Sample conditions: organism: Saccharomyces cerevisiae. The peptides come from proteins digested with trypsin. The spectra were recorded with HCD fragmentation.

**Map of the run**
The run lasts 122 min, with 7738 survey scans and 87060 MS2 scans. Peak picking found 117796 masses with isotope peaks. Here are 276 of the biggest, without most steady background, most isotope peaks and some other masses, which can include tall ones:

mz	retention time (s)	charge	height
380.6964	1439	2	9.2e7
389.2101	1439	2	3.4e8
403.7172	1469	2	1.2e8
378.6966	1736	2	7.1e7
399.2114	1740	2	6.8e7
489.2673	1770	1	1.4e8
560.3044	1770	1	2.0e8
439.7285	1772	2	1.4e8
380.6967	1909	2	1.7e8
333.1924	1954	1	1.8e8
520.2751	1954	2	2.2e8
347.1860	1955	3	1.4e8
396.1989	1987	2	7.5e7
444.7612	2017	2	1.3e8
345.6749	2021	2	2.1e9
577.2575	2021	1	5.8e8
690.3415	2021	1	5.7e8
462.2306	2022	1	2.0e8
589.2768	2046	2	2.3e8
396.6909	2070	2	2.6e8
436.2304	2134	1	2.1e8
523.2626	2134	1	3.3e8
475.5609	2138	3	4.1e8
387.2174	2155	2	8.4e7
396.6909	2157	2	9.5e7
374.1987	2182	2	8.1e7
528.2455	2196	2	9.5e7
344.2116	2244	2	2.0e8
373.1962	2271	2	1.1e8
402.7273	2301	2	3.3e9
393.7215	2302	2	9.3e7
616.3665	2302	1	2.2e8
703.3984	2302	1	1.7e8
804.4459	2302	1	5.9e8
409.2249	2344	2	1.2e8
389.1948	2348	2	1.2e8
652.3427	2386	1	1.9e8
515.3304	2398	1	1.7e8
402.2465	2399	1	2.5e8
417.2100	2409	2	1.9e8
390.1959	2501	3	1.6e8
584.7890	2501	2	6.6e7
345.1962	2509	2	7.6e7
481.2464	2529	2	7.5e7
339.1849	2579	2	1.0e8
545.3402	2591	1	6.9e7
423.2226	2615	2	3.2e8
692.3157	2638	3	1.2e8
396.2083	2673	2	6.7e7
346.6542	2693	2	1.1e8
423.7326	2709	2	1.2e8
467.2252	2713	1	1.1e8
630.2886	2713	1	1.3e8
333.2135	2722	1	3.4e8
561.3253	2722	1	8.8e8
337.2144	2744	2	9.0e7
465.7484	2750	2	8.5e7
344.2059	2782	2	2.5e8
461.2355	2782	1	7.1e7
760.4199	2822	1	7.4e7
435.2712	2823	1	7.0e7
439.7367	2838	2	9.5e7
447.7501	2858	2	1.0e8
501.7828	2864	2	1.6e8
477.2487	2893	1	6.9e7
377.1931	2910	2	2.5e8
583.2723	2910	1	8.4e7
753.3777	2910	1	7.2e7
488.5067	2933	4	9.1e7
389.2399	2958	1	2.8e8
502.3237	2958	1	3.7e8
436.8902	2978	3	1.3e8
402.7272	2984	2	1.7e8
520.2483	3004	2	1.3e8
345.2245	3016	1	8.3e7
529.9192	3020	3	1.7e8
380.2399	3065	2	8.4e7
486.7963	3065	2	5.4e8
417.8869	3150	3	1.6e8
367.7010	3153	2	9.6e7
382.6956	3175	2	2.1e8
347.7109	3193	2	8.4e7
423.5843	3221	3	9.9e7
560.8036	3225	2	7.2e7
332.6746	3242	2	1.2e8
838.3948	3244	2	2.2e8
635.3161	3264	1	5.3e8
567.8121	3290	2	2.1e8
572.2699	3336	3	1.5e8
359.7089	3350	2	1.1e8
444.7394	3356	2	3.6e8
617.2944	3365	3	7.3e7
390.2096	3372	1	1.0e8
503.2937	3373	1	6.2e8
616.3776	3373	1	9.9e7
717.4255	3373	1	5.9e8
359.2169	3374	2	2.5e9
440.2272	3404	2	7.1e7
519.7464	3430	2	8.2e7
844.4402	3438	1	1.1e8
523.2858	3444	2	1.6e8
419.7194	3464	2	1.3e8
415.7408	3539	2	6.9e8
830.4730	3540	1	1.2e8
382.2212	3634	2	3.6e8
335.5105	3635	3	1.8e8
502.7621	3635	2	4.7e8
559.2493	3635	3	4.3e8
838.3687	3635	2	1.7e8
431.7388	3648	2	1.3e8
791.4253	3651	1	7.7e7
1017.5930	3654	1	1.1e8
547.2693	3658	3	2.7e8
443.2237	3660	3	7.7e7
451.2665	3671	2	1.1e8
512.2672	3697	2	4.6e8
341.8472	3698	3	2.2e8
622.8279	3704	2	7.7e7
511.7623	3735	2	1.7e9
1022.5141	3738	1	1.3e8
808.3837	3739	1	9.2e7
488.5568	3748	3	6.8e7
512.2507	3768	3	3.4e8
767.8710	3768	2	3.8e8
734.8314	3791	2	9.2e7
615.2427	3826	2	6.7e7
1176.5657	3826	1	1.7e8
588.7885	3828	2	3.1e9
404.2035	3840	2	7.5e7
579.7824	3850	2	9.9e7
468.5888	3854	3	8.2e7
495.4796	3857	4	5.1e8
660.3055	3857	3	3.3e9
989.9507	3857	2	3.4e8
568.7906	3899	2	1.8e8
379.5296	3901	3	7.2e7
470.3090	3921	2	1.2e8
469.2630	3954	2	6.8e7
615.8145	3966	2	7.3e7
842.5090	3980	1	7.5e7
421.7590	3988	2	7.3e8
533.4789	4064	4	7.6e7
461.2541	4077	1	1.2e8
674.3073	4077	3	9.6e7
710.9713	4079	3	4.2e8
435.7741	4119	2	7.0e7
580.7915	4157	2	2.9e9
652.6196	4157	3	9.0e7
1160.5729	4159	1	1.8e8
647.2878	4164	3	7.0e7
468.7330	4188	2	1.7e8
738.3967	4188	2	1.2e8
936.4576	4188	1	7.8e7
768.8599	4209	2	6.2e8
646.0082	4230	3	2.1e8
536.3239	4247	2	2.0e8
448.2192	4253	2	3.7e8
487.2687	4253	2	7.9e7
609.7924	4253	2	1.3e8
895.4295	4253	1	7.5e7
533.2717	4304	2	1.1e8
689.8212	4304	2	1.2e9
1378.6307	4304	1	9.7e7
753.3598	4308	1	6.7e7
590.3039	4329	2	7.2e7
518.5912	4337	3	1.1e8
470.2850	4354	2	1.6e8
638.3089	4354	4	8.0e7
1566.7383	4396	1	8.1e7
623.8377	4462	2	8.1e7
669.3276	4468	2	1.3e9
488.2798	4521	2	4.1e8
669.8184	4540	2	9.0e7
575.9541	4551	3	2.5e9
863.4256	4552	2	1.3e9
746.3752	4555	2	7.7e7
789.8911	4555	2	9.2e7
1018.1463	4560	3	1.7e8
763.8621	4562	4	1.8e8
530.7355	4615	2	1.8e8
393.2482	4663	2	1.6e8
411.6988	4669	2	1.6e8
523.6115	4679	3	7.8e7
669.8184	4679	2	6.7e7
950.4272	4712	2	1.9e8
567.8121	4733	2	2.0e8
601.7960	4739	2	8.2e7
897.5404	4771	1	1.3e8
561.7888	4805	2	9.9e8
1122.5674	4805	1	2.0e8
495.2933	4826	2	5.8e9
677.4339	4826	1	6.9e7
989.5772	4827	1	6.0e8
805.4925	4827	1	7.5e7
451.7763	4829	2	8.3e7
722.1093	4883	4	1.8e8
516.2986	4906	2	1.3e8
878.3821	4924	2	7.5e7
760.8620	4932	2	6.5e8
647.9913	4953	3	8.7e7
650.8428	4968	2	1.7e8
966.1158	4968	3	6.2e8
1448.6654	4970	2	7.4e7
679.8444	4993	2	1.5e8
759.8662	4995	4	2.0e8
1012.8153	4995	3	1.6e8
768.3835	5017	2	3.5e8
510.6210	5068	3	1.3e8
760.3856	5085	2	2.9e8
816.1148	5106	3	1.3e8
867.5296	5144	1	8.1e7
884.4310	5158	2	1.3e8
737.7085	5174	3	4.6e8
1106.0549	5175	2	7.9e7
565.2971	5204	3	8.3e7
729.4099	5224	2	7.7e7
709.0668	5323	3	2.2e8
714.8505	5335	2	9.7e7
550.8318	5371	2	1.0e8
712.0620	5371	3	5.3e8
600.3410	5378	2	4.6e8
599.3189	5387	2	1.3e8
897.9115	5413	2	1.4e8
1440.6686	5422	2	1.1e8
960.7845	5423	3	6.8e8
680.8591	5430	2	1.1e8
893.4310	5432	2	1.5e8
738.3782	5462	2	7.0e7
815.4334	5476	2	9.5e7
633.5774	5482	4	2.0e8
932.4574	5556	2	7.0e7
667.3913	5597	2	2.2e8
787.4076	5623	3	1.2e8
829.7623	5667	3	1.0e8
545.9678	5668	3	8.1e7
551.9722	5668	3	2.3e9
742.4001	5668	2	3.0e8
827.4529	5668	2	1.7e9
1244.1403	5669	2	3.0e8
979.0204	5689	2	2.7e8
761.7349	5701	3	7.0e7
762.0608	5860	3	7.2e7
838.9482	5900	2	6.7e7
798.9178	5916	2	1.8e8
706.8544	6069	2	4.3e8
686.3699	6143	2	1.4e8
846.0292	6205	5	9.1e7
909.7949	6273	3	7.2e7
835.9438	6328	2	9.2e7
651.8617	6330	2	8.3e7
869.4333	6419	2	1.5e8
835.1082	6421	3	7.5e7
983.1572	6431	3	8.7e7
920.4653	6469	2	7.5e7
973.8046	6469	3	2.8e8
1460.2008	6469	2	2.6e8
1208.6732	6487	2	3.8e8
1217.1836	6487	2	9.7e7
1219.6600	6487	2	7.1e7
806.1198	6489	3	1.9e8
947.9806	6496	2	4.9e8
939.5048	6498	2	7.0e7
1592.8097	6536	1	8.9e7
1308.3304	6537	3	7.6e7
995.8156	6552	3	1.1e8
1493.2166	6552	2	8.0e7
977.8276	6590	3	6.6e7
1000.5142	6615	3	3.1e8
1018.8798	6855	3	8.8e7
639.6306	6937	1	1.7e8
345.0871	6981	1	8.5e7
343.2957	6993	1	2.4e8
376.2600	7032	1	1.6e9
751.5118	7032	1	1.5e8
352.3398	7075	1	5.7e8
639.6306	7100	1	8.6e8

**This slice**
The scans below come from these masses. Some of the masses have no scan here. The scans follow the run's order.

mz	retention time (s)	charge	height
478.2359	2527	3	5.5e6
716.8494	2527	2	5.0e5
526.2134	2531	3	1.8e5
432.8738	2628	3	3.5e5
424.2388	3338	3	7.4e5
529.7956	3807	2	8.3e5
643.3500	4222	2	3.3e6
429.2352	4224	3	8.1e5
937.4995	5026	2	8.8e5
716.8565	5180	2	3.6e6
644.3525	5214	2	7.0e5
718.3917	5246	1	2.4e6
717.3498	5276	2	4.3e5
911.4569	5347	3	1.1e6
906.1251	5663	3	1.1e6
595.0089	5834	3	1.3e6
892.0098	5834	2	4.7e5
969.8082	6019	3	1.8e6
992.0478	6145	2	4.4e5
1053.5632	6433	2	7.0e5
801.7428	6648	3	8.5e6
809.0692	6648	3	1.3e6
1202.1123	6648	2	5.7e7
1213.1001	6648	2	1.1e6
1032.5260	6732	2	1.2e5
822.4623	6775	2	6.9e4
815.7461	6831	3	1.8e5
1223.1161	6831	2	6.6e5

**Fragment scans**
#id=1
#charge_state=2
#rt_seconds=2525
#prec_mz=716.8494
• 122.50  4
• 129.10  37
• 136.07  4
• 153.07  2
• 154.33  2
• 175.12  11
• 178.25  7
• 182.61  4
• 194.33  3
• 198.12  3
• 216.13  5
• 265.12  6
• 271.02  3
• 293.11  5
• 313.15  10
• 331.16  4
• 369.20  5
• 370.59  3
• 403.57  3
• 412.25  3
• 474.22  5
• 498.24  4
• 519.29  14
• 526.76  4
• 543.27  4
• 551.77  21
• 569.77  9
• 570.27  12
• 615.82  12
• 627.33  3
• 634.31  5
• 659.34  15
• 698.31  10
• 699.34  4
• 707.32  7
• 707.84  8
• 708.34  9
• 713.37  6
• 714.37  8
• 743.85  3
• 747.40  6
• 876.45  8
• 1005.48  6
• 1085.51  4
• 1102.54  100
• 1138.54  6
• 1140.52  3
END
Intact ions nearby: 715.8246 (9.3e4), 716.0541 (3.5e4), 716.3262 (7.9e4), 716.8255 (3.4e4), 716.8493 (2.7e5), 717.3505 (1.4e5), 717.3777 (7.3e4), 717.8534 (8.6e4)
Call: DSKPEELDSKER [99%]
Interpreted peaks:
175.12: y1
216.13: int SK
313.15: b3-H2O
331.16: b3
519.29: y4
551.77: y9++
615.82: y10++
634.31: y5
659.34: y11++
707.84: prec-H2O++
708.34: prec-NH3++
747.40: y6
876.45: y7
1005.48: y8
1085.51: y9-NH3
1102.54: y9

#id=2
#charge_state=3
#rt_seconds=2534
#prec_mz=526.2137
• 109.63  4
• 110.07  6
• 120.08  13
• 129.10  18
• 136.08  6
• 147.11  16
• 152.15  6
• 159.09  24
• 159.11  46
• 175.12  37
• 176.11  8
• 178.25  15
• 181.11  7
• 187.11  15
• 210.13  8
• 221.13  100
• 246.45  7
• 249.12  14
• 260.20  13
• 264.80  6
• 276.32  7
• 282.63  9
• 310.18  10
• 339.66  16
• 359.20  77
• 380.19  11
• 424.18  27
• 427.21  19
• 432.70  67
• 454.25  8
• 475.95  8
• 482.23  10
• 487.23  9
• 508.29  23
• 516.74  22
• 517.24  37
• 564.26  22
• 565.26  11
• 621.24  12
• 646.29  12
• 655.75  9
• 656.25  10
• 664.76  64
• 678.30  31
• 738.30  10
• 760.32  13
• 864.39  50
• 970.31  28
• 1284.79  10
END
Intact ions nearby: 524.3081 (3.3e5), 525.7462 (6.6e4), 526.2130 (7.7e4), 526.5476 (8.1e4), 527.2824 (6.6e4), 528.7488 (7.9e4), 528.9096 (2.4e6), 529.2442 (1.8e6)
Call: TFSNDDHNGDDPSR [99%]
Interpreted peaks:
110.07: Imm-H
120.08: Imm-F
175.12: y1
221.13: a2
249.12: b2
359.20: y3
621.24: y11++
646.29: y6
655.75: y12-H2O++
656.25: y12-NH3++
664.76: y12++
738.30: y13++
760.32: y7
Apparently also in the isolation window: SVWNHHDR, 2+, precursor 525.75. Ions: b2 187.11, y3 427.21, b4 487.23, y4 564.26, y5 678.30, y6 864.39

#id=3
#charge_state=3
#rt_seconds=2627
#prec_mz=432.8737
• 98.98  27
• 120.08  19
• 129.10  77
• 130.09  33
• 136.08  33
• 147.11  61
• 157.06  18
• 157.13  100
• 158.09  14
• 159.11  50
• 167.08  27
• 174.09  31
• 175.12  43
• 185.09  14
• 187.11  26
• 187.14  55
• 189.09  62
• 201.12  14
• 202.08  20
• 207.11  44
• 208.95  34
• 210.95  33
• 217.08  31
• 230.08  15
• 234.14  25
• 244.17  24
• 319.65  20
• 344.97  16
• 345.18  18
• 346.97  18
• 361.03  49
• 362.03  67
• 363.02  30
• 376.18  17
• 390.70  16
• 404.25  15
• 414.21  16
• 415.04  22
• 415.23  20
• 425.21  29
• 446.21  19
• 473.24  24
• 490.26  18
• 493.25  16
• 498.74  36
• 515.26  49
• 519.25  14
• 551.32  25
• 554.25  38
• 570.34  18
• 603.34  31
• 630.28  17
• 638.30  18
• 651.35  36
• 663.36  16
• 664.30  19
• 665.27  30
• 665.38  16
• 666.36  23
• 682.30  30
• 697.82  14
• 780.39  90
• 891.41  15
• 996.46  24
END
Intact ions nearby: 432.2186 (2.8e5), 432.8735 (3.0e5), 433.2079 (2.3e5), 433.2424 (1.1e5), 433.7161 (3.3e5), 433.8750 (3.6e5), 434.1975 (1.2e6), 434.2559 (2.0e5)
Call: NSVSENN[+0.9840]FKEK [80%] / NSVSEN[+0.9840]NFKEK [20%]
Interpreted peaks for the first candidate:
120.08: Imm-F
129.10: y1-H2O
130.09: y1-NH3
147.11: y1
174.09: a2
202.08: b2
390.70: y6++
404.25: y3
446.21: y7-H2O++
498.74: y8++
551.32: y4
780.39: y6
891.41: y7-H2O
996.46: y8

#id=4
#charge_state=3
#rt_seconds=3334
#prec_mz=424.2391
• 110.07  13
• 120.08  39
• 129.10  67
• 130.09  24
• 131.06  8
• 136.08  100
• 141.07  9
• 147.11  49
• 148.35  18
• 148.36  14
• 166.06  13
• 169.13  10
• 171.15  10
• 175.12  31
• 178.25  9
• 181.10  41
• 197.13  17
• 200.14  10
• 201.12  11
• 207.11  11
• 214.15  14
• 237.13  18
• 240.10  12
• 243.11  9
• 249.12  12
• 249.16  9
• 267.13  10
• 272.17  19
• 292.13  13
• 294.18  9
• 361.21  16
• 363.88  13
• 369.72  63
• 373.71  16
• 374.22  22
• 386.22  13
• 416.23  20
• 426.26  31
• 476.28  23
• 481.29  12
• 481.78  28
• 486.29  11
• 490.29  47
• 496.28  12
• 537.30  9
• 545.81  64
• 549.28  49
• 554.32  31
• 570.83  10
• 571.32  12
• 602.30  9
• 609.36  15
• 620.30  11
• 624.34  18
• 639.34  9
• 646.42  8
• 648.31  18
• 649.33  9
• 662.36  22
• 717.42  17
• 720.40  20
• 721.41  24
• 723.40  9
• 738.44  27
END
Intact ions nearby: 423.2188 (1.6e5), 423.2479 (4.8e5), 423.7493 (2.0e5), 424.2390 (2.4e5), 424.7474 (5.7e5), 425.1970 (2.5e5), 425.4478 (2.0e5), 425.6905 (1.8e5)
Call: YQQLPVNRPR [99%]
Interpreted peaks:
136.08: Imm-Y
175.12: y1
272.17: y2
292.13: b2
361.21: y6-NH3++
369.72: y6++
426.26: y7++
481.78: y8-NH3++
490.29: y8++
545.81: y9-NH3++
554.32: y9++
721.41: y6-NH3
738.44: y6

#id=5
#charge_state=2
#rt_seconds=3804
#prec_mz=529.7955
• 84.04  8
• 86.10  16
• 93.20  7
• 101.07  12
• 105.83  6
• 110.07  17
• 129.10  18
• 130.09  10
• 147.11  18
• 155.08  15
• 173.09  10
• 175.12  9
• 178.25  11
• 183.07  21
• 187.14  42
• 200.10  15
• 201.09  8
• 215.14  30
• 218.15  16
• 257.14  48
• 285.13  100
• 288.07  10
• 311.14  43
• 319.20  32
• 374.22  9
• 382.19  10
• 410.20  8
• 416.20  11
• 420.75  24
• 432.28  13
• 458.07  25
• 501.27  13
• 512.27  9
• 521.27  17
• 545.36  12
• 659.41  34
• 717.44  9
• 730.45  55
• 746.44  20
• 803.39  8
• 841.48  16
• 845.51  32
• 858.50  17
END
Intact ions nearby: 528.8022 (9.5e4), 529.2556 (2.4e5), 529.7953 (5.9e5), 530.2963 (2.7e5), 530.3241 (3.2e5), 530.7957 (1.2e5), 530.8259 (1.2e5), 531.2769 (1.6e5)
Call: EAQANLLTAK [99%]
Interpreted peaks:
84.04: Imm-E-H2O
86.10: Imm-L/I
101.07: Imm-Q
129.10: y1-H2O
130.09: y1-NH3
147.11: y1
173.09: a2
183.07: b2-H2O
187.14: int LT-CO
200.10: int AQ
201.09: b2
215.14: int LT
218.15: y2
311.14: b3-H2O
319.20: y3
420.75: y8-H2O++
432.28: y4
521.27: prec-NH3++
545.36: y5
659.41: y6
730.45: y7
841.48: y8-NH3
858.50: y8

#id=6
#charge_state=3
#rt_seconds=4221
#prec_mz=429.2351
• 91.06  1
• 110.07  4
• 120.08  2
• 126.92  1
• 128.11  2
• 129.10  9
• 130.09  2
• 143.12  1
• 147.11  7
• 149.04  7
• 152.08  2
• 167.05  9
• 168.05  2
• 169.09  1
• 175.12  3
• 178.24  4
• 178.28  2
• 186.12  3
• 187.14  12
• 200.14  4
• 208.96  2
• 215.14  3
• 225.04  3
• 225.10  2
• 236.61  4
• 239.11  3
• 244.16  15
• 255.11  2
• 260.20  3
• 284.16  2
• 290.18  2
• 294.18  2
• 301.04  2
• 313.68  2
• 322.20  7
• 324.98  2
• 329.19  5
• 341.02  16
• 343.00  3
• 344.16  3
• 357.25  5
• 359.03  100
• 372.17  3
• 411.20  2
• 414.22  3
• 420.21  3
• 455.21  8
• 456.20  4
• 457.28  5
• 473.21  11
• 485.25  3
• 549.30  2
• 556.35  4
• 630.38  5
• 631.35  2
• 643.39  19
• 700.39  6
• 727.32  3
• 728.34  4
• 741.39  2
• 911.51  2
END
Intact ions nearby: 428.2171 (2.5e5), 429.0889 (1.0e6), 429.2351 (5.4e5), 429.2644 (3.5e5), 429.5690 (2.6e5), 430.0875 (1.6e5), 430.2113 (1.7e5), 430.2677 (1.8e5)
Call: HTFSIGSQALPK [99%]
Interpreted peaks:
110.07: Imm-H
120.08: Imm-F
129.10: y1-H2O
130.09: y1-NH3
147.11: y1
239.11: b2
244.16: y2
313.68: y6-NH3++
322.20: y6++
357.25: y3
455.21: b4-H2O
473.21: b4
556.35: y5
643.39: y6
700.39: y7

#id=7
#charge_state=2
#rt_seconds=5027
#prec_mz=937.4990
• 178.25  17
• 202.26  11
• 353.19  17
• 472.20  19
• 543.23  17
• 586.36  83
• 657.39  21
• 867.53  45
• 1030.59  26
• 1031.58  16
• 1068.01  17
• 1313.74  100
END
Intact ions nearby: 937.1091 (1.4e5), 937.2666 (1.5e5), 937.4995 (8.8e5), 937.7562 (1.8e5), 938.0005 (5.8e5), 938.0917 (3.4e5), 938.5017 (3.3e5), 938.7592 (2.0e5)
Call: SAETTAPSVYPLAPGTALK [90%]
Interpreted peaks:
472.20: b5-H2O
543.23: b6-H2O
586.36: y6
657.39: y7
867.53: y9
1030.59: y10
1313.74: y13

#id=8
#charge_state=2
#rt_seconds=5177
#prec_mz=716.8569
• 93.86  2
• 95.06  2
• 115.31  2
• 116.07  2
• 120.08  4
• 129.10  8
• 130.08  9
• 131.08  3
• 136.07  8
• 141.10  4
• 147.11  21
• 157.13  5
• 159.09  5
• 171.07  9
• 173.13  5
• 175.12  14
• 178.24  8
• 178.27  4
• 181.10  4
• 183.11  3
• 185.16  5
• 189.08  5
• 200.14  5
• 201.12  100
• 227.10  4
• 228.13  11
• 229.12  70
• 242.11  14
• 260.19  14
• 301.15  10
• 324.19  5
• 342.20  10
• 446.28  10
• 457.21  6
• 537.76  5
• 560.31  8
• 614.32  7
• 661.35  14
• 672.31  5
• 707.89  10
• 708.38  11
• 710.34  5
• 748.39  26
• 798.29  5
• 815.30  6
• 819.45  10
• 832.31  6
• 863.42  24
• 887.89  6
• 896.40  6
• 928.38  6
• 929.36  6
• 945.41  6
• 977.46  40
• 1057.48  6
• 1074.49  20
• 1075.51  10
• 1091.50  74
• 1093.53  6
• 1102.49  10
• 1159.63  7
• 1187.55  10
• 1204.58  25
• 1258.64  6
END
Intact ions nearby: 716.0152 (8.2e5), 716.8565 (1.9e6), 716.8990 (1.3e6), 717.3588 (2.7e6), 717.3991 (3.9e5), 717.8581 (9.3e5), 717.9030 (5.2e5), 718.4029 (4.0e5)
Call: DIINNDSTNWIK [99%]
Interpreted peaks:
129.10: y1-H2O
130.08: y1-NH3
147.11: y1
159.09: Imm-W
171.07: int ST-H2O
189.08: int ST
201.12: a2
228.13: int IN
229.12: b2
260.19: y2
324.19: b3-H2O
342.20: b3
446.28: y3
560.31: y4
661.35: y5
748.39: y6
863.42: y7
977.46: y8
1091.50: y9
1187.55: y10-NH3
1204.58: y10

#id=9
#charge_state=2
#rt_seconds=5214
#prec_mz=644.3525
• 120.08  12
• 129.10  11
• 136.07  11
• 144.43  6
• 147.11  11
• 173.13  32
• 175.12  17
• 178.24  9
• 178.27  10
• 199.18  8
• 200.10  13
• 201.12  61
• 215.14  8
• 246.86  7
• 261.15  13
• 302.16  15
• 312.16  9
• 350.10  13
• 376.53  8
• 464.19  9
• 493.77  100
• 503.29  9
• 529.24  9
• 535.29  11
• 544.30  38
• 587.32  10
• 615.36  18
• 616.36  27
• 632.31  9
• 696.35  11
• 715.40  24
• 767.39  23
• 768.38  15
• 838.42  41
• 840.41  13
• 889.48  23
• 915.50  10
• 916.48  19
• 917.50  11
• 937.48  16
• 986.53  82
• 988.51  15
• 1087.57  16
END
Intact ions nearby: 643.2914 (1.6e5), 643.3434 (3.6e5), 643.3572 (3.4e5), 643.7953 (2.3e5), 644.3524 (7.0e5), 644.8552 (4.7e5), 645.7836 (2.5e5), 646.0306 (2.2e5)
Call: SLTPC[+71.0371]VLELGGK [90%]
Interpreted peaks:
129.10: y1-H2O
147.11: y1
173.13: a2
201.12: b2
215.14: int LT
261.15: y3
493.77: y9++
503.29: y5
535.29: y10-H2O++
544.30: y10++
616.36: y6
889.48: y8
986.53: y9
1087.57: y10

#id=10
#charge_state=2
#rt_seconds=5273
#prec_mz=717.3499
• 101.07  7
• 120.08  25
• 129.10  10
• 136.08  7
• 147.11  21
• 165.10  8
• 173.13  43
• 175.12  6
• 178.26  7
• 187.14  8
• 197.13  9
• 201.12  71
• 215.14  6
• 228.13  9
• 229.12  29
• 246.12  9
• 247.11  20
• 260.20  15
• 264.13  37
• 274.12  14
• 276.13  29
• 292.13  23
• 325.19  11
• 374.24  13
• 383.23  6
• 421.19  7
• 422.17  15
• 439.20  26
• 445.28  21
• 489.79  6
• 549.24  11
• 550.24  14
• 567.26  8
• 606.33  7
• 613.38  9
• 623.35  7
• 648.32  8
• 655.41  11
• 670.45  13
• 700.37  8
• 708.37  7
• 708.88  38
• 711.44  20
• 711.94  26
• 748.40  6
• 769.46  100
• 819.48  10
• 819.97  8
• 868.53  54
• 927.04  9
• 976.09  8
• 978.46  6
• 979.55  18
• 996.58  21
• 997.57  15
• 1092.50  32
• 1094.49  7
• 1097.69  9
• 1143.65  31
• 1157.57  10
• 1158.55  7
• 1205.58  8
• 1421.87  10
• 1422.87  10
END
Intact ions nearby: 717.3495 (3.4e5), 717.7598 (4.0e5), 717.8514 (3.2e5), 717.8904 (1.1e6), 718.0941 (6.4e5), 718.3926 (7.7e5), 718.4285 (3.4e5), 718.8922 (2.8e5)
Relative to scan 8, this peptide measures about 0.99 Da heavier. Shared peaks include scan 8's b2, y1, y2 and y6. Shifted by that mass: that scan's y8 to 978.46, y9 to 1092.50, y10 to 1205.58.
Call: DIINN[+0.9840]DSTNWIK [75%] / DIIN[+0.9840]NDSTNWIK [5%] / other [20%]
Interpreted peaks for the first candidate:
129.10: y1-H2O
147.11: y1
201.12: a2
229.12: b2
260.20: y2
748.40: y6
978.46: y8
1092.50: y9
1205.58: y10

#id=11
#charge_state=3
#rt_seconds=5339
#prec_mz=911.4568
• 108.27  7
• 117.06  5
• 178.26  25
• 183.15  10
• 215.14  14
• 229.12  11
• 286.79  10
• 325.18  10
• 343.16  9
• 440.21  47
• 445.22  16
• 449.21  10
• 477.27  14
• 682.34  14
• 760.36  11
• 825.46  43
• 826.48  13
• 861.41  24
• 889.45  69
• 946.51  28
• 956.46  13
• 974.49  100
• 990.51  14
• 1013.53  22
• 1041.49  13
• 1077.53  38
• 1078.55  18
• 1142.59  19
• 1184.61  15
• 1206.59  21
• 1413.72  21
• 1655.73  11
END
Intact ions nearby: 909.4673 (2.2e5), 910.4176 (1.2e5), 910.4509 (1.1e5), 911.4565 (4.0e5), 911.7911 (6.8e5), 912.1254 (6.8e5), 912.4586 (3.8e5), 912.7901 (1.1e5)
Call: EYRPVDTIPLNDLESTPVM[+15.9949]VNSAR [90%]
Interpreted peaks:
215.14: int TI
229.12: int DL
325.18: int PLN
343.16: int LND
440.21: int PLND
445.22: y8++
449.21: b3
682.34: int PLNDLE
760.36: b6
825.46: y8-CH4SO
861.41: b7
889.45: y8
974.49: b8
990.51: y9
1013.53: y10-CH4SO
1077.53: y10
1142.59: y21++
1184.61: b10
1206.59: y11
1413.72: b12

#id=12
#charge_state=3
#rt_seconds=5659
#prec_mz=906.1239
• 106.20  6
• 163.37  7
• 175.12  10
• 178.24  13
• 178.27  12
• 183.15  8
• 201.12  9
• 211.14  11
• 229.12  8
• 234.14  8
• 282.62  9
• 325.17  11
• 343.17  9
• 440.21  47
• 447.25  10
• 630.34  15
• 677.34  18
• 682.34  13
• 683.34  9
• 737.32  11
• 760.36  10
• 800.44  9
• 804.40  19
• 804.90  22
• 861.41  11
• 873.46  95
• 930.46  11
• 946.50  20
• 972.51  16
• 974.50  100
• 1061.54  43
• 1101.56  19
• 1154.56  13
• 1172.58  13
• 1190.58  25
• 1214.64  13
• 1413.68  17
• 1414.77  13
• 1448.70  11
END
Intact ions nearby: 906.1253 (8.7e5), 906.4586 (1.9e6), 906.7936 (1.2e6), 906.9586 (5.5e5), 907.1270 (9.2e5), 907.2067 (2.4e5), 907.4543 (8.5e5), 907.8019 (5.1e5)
Against scan 11, this peptide measures about 16.00 Da lighter. Shared peaks include scan 11's b6, b7 and b8. Moved by the same mass: that scan's y8 to 873.46, y10 to 1061.54, y11 to 1190.58.
Call: EYRPVDTIPLNDLESTPVMVNSAR [90%]
Interpreted peaks:
175.12: y1
183.15: int IP-CO
211.14: int IP
440.21: int PLND
677.34: y6
682.34: int PLNDLE
760.36: b6
861.41: b7
873.46: y8
946.50: a8
974.50: b8
1061.54: y10
1190.58: y11

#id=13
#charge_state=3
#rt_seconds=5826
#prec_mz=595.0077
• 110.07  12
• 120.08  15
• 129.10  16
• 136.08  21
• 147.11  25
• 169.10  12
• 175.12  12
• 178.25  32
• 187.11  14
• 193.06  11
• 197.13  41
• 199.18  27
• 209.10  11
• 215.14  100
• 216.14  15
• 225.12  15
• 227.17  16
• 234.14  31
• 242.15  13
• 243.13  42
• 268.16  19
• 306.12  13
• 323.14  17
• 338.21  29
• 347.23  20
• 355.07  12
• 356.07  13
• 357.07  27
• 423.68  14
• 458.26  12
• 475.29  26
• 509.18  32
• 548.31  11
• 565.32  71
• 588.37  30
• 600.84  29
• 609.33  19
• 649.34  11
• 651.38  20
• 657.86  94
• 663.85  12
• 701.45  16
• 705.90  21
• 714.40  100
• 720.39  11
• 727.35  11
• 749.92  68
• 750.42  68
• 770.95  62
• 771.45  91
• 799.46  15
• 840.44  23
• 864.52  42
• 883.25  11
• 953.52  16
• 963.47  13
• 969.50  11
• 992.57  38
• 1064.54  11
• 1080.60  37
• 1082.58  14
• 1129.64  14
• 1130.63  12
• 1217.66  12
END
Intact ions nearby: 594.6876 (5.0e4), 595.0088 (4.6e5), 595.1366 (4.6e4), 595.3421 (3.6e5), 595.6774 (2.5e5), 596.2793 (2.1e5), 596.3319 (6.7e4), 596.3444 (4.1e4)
Call: ELLLNAHQYLIQLSK [99%]
Interpreted peaks:
110.07: Imm-H
129.10: y1-H2O
136.08: Imm-Y
147.11: y1
199.18: int LL-CO
209.10: int AH
215.14: a2
225.12: b2-H2O
227.17: int LL
234.14: y2
242.15: int IQ
243.13: b2
323.14: int NAH
338.21: b3-H2O
347.23: y3
458.26: y4-NH3
475.29: y4
565.32: y9++
588.37: y5
600.84: y10++
649.34: y11-NH3++
657.86: y11++
714.40: y12++
770.95: y13++
771.45: y13++ isotope
864.52: y7
992.57: y8
1129.64: y9

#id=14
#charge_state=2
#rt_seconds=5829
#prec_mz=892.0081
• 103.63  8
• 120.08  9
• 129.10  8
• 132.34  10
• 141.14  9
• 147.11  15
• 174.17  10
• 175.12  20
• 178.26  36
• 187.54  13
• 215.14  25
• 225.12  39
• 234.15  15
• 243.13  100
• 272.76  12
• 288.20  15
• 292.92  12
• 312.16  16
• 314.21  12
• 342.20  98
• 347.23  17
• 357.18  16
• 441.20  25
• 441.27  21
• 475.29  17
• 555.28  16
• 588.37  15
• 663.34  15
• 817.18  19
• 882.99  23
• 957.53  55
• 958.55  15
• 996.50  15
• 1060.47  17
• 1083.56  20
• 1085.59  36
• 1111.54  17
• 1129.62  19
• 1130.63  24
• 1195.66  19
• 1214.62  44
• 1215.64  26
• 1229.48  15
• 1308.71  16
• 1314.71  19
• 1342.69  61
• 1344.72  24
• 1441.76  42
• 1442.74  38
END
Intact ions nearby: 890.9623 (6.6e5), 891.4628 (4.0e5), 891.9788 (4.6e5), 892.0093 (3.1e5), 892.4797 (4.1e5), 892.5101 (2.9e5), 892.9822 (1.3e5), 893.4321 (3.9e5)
Same neutral mass as scan 13, at another charge and at about the same time. The peaks in common include scan 13's b2, y1, y2, y3, y4, y5 and y9.
Call: ELLLNAHQYLIQLSK [99%]
Interpreted peaks:
129.10: y1-H2O
147.11: y1
215.14: a2
225.12: b2-H2O
234.15: y2
243.13: b2
347.23: y3
475.29: y4
588.37: y5
1129.62: y9
1130.63: y9 isotope
1195.66: b10
1308.71: b11
1314.71: y11

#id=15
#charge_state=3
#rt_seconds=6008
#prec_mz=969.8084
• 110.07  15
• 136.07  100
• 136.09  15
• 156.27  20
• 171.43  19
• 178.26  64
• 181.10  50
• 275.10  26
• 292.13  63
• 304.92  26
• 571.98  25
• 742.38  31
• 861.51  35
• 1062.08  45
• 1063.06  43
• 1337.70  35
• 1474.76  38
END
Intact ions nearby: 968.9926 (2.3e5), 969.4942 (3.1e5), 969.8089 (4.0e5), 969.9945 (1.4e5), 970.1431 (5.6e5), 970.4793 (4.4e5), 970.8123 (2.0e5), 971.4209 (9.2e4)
Call: YQNSYEPFQYLHTDIFGPVHNLPK [60%] / other [40%]
Interpreted peaks:
110.07: Imm-H
136.07: Imm-Y
275.10: b2-NH3
292.13: b2
861.51: y8
1062.08: y18++
1337.70: y12
1474.76: y13

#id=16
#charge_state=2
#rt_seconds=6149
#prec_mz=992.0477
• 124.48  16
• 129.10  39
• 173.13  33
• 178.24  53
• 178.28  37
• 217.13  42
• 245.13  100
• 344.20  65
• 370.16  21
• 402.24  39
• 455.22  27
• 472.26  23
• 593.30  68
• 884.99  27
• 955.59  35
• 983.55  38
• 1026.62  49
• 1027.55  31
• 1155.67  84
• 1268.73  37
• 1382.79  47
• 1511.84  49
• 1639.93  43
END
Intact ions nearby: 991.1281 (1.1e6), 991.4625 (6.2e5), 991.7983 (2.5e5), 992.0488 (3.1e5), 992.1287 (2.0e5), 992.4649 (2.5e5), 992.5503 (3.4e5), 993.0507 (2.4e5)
Call: TNKQENLEAEVLLVAVGR [90%]
Interpreted peaks:
344.20: b3
402.24: y4
472.26: b4
955.59: y9
983.55: prec-NH3++
1026.62: y10
1155.67: y11
1268.73: y12
1382.79: y13
1511.84: y14
1639.93: y15

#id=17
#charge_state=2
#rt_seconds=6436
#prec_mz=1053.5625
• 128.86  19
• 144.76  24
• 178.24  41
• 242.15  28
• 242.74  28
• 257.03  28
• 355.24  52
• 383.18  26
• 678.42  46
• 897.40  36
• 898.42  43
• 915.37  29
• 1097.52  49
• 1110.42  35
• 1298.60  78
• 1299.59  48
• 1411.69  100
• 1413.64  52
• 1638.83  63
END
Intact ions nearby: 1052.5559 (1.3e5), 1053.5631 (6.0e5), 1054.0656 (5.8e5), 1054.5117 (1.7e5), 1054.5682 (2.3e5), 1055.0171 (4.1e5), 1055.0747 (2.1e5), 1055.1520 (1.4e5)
Call: QLLLNILNSSIAQYSGSER [90%]
Interpreted peaks:
242.15: b2
355.24: b3
678.42: b6-NH3
897.40: y8
1097.52: y10
1298.60: y12
1411.69: y13
1638.83: y15

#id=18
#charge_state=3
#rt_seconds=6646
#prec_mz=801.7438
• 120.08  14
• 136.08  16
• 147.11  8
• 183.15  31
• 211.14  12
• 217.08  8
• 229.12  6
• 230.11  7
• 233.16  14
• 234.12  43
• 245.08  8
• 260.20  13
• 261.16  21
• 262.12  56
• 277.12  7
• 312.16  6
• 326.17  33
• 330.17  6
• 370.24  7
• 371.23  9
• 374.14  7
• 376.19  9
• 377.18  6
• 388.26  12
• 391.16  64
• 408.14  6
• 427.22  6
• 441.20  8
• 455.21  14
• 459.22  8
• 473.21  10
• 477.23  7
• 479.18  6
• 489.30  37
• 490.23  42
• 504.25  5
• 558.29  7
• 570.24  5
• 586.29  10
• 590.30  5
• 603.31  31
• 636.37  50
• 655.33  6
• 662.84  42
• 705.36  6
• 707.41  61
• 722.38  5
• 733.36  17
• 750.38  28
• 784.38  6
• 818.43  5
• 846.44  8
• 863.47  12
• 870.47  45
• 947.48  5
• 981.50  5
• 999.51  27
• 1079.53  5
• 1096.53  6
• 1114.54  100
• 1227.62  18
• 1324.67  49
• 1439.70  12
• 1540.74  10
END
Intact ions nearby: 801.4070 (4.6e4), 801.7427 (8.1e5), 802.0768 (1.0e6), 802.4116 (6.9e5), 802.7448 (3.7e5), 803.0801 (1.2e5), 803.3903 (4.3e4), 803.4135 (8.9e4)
Call: NFEVLFLTDPIDEYAFTQLK [99%]
Interpreted peaks:
120.08: Imm-F
136.08: Imm-Y
147.11: y1
183.15: int PI-CO
211.14: int PI
217.08: int TD
229.12: int EV
230.11: int TQ
233.16: int LF-CO
234.12: a2
245.08: int DE
260.20: y2
261.16: int LF
262.12: b2
277.12: int FE
312.16: int LTD-H2O
326.17: int DPI
330.17: int LTD
370.24: y3-H2O
371.23: y3-NH3
374.14: b3-NH3
376.19: int FEV
377.18: int FTQ
388.26: y3
391.16: b3
408.14: int DEY
427.22: int LTDP
441.20: int DPID
455.21: int PIDE
473.21: b4-NH3
477.23: int FLTD
479.18: int DEYA
489.30: y4
490.23: b4
586.29: b5-NH3
603.31: b5
636.37: y5
662.84: y11++
707.41: y6
722.38: a6
733.36: b6-NH3
750.38: b6
846.44: b7-NH3
863.47: b7
870.47: y7
947.48: b8-NH3
981.50: y8-H2O
999.51: y8
1079.53: b9
1096.53: y9-H2O
1114.54: y9
1227.62: y10
1324.67: y11
1439.70: y12
1540.74: y13

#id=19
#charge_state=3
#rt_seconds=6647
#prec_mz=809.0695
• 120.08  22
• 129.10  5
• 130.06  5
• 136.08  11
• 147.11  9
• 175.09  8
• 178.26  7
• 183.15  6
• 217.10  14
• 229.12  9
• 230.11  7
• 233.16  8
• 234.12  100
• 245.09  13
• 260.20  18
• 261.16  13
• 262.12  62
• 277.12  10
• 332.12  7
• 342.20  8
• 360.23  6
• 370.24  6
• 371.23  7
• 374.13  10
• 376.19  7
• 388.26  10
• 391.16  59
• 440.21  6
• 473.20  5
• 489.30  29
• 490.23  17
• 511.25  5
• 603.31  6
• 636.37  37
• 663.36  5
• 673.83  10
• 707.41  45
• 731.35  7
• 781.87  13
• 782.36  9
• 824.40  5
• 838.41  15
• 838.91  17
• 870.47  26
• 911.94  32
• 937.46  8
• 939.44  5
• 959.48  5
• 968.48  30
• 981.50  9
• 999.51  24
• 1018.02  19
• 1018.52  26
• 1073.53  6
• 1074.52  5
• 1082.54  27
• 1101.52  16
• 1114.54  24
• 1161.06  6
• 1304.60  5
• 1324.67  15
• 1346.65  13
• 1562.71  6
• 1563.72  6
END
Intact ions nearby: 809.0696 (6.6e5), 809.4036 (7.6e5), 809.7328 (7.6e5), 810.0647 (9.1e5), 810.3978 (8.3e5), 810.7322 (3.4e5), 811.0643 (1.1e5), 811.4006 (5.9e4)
Against scan 18, the neutral mass is about 21.98 Da heavier. Shared peaks include that scan's y3, y4, y5, y6, y7, y8, y9 and y11. Moved by the same mass: scan 18's b9 to 1101.52, y13 to 1562.71.
Call: NFEVLFLTDPIDEYAFTQLK with a sodium ion in place of a proton (+21.982 Da) (unlocalised) [90%]
Interpreted peaks:
120.08: Imm-F
129.10: y1-H2O
136.08: Imm-Y
147.11: y1
229.12: int EV
230.11: int TQ
233.16: int LF-CO
234.12: a2
245.09: b2-NH3
260.20: y2
261.16: int LF
262.12: b2
277.12: int FE
342.20: int EVL
360.23: int VLF
370.24: y3-H2O
371.23: y3-NH3
374.13: b3-NH3
376.19: int FEV
388.26: y3
391.16: b3
473.20: b4-NH3
489.30: y4
490.23: b4
603.31: b5
636.37: y5
707.41: y6
731.35: y12++
781.87: y13++
838.41: y14++
838.91: y14++ isotope
870.47: y7
911.94: y15++
959.48: y16-H2O++
968.48: y16++
981.50: y8-H2O
999.51: y8
1018.02: y17++
1018.52: y17++ isotope
1073.53: y18-H2O++
1082.54: y18++
1101.52: b9
1114.54: y9
1324.67: y11
1562.71: y13
1563.72: y13 isotope

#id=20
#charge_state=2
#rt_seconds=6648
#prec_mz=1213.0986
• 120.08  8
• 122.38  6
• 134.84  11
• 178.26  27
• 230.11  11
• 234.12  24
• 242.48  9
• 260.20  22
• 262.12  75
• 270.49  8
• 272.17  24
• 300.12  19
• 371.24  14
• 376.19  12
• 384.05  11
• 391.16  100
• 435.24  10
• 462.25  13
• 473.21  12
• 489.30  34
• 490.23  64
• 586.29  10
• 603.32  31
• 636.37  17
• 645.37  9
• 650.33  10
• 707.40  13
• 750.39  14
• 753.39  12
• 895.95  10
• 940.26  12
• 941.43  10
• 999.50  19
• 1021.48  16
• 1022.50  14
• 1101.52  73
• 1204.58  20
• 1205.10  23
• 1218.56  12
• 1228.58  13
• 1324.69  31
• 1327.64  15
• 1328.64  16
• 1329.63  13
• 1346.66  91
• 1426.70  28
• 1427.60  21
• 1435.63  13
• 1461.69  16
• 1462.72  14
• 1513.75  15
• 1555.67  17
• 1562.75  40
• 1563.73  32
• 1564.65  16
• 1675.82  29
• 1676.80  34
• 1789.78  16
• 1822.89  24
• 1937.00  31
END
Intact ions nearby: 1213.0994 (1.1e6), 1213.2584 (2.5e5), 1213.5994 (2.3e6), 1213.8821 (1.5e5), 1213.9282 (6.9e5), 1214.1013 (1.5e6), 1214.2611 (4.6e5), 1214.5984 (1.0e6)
The same neutral mass as scan 19, in a different charge state and at about the same time. Shared peaks include scan 19's b5, b9, y2, y4, y5, y6, y8 and y11.
Call: NFEVLFLTDPIDEYAFTQLK with a sodium ion in place of a proton (+21.982 Da); the site is not settled [90%]
Interpreted peaks:
120.08: Imm-F
230.11: int TQ
234.12: a2
260.20: y2
262.12: b2
376.19: int FEV
391.16: b3
473.21: b4-NH3
489.30: y4
490.23: b4
586.29: b5-NH3
603.32: b5
636.37: y5
707.40: y6
750.39: b6
999.50: y8
1101.52: b9
1204.58: prec-NH3++
1324.69: y11
1426.70: b12
1461.69: y12
1562.75: y13
1675.82: y14
1822.89: y15

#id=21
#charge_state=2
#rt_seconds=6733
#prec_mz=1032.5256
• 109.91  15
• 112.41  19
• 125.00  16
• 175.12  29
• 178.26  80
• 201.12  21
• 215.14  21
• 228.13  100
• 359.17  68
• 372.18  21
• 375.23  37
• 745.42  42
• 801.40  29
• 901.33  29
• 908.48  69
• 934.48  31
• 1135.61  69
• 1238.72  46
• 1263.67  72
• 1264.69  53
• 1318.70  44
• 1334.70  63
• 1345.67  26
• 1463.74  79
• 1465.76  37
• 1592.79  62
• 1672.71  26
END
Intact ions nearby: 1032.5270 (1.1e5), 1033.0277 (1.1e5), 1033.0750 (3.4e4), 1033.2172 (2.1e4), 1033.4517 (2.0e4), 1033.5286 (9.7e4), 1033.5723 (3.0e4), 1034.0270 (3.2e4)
Call: LNMLEEAQNLYQELLSR [99%]
Interpreted peaks:
175.12: y1
201.12: int LS
228.13: b2
359.17: b3
372.18: int LEE
375.23: y3
745.42: y6
908.48: y7
1135.61: y9
1263.67: y10
1334.70: y11
1463.74: y12
1592.79: y13

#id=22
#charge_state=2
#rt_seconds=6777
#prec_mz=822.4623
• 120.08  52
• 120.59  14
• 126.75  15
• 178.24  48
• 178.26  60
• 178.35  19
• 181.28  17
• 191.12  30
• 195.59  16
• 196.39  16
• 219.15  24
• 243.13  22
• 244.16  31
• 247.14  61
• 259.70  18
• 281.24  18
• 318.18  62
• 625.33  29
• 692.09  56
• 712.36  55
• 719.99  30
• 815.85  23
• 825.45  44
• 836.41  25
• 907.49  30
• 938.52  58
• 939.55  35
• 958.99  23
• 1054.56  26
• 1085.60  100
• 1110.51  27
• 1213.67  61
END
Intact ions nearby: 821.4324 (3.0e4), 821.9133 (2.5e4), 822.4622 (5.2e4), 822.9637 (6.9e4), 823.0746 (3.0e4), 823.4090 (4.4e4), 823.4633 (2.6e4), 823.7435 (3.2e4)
Call: VFALQFIISSLSYR [99%]
Interpreted peaks:
120.08: Imm-F
219.15: a2
247.14: b2
318.18: b3
625.33: y5
712.36: y6
825.45: y7
938.52: y8
1085.60: y9
1213.67: y10

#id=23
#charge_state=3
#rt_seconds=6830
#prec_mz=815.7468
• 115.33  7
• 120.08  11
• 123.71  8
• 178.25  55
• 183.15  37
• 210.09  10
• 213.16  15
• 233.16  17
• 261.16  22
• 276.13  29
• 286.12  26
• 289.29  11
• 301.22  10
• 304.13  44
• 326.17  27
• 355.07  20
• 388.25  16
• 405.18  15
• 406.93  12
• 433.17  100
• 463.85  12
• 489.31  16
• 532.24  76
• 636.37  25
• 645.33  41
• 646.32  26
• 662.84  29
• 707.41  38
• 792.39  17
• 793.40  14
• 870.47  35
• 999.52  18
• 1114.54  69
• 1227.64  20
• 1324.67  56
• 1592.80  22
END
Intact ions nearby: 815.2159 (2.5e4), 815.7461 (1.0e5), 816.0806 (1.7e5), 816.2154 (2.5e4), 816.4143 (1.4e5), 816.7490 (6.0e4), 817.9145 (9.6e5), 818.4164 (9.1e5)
Compared with scan 18, the neutral mass is about 42.01 Da heavier. The peaks in common include scan 18's y5, y6, y7, y8, y9, y10, y11 and y11++. Moved by the same mass: scan 18's b2 to 304.13, b3 to 433.17, b4 to 532.24, b5 to 645.33, b6 to 792.39.
Call: [+42.0106]-NFEVLFLTDPIDEYAFTQLK [90%]
Interpreted peaks:
120.08: Imm-F
213.16: int VL
233.16: int LF-CO
261.16: int LF
276.13: a2
286.12: b2-H2O
304.13: b2
326.17: int DPI
388.25: y3
405.18: a3
433.17: b3
489.31: y4
532.24: b4
636.37: y5
645.33: b5
662.84: y11++
707.41: y6
792.39: b6
870.47: y7
999.52: y8
1114.54: y9
1227.64: y10
1324.67: y11

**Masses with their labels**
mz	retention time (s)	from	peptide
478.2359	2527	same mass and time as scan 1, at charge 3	DSKPEELDSKER
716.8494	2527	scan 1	DSKPEELDSKER
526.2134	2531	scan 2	TFSNDDHNGDDPSR
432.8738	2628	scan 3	NSVSENN[+0.9840]FKEK (site uncertain)
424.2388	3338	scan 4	YQQLPVNRPR
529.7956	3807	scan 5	EAQANLLTAK
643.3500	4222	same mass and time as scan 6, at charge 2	HTFSIGSQALPK
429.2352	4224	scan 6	HTFSIGSQALPK
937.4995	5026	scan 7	SAETTAPSVYPLAPGTALK
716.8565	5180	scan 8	DIINNDSTNWIK
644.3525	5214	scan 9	SLTPC[+71.0371]VLELGGK
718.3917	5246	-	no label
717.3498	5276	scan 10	DIINN[+0.9840]DSTNWIK (uncertain)
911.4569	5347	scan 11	EYRPVDTIPLNDLESTPVM[+15.9949]VNSAR
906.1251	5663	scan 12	EYRPVDTIPLNDLESTPVMVNSAR
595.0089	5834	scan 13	ELLLNAHQYLIQLSK
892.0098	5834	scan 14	ELLLNAHQYLIQLSK
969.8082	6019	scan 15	YQNSYEPFQYLHTDIFGPVHNLPK (uncertain)
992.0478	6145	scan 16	TNKQENLEAEVLLVAVGR
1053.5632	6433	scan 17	QLLLNILNSSIAQYSGSER
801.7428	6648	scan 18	NFEVLFLTDPIDEYAFTQLK
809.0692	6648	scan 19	NFEVLFLTDPIDEYAFTQLK + a sodium ion in place of a proton (+21.982 Da) (site open)
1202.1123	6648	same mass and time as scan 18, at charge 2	NFEVLFLTDPIDEYAFTQLK
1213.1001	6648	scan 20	NFEVLFLTDPIDEYAFTQLK + a sodium ion in place of a proton (+21.982 Da) (site open)
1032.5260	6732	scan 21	LNMLEEAQNLYQELLSR
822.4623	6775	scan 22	VFALQFIISSLSYR
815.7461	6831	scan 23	[+42.0106]-NFEVLFLTDPIDEYAFTQLK
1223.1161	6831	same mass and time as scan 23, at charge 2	[+42.0106]-NFEVLFLTDPIDEYAFTQLK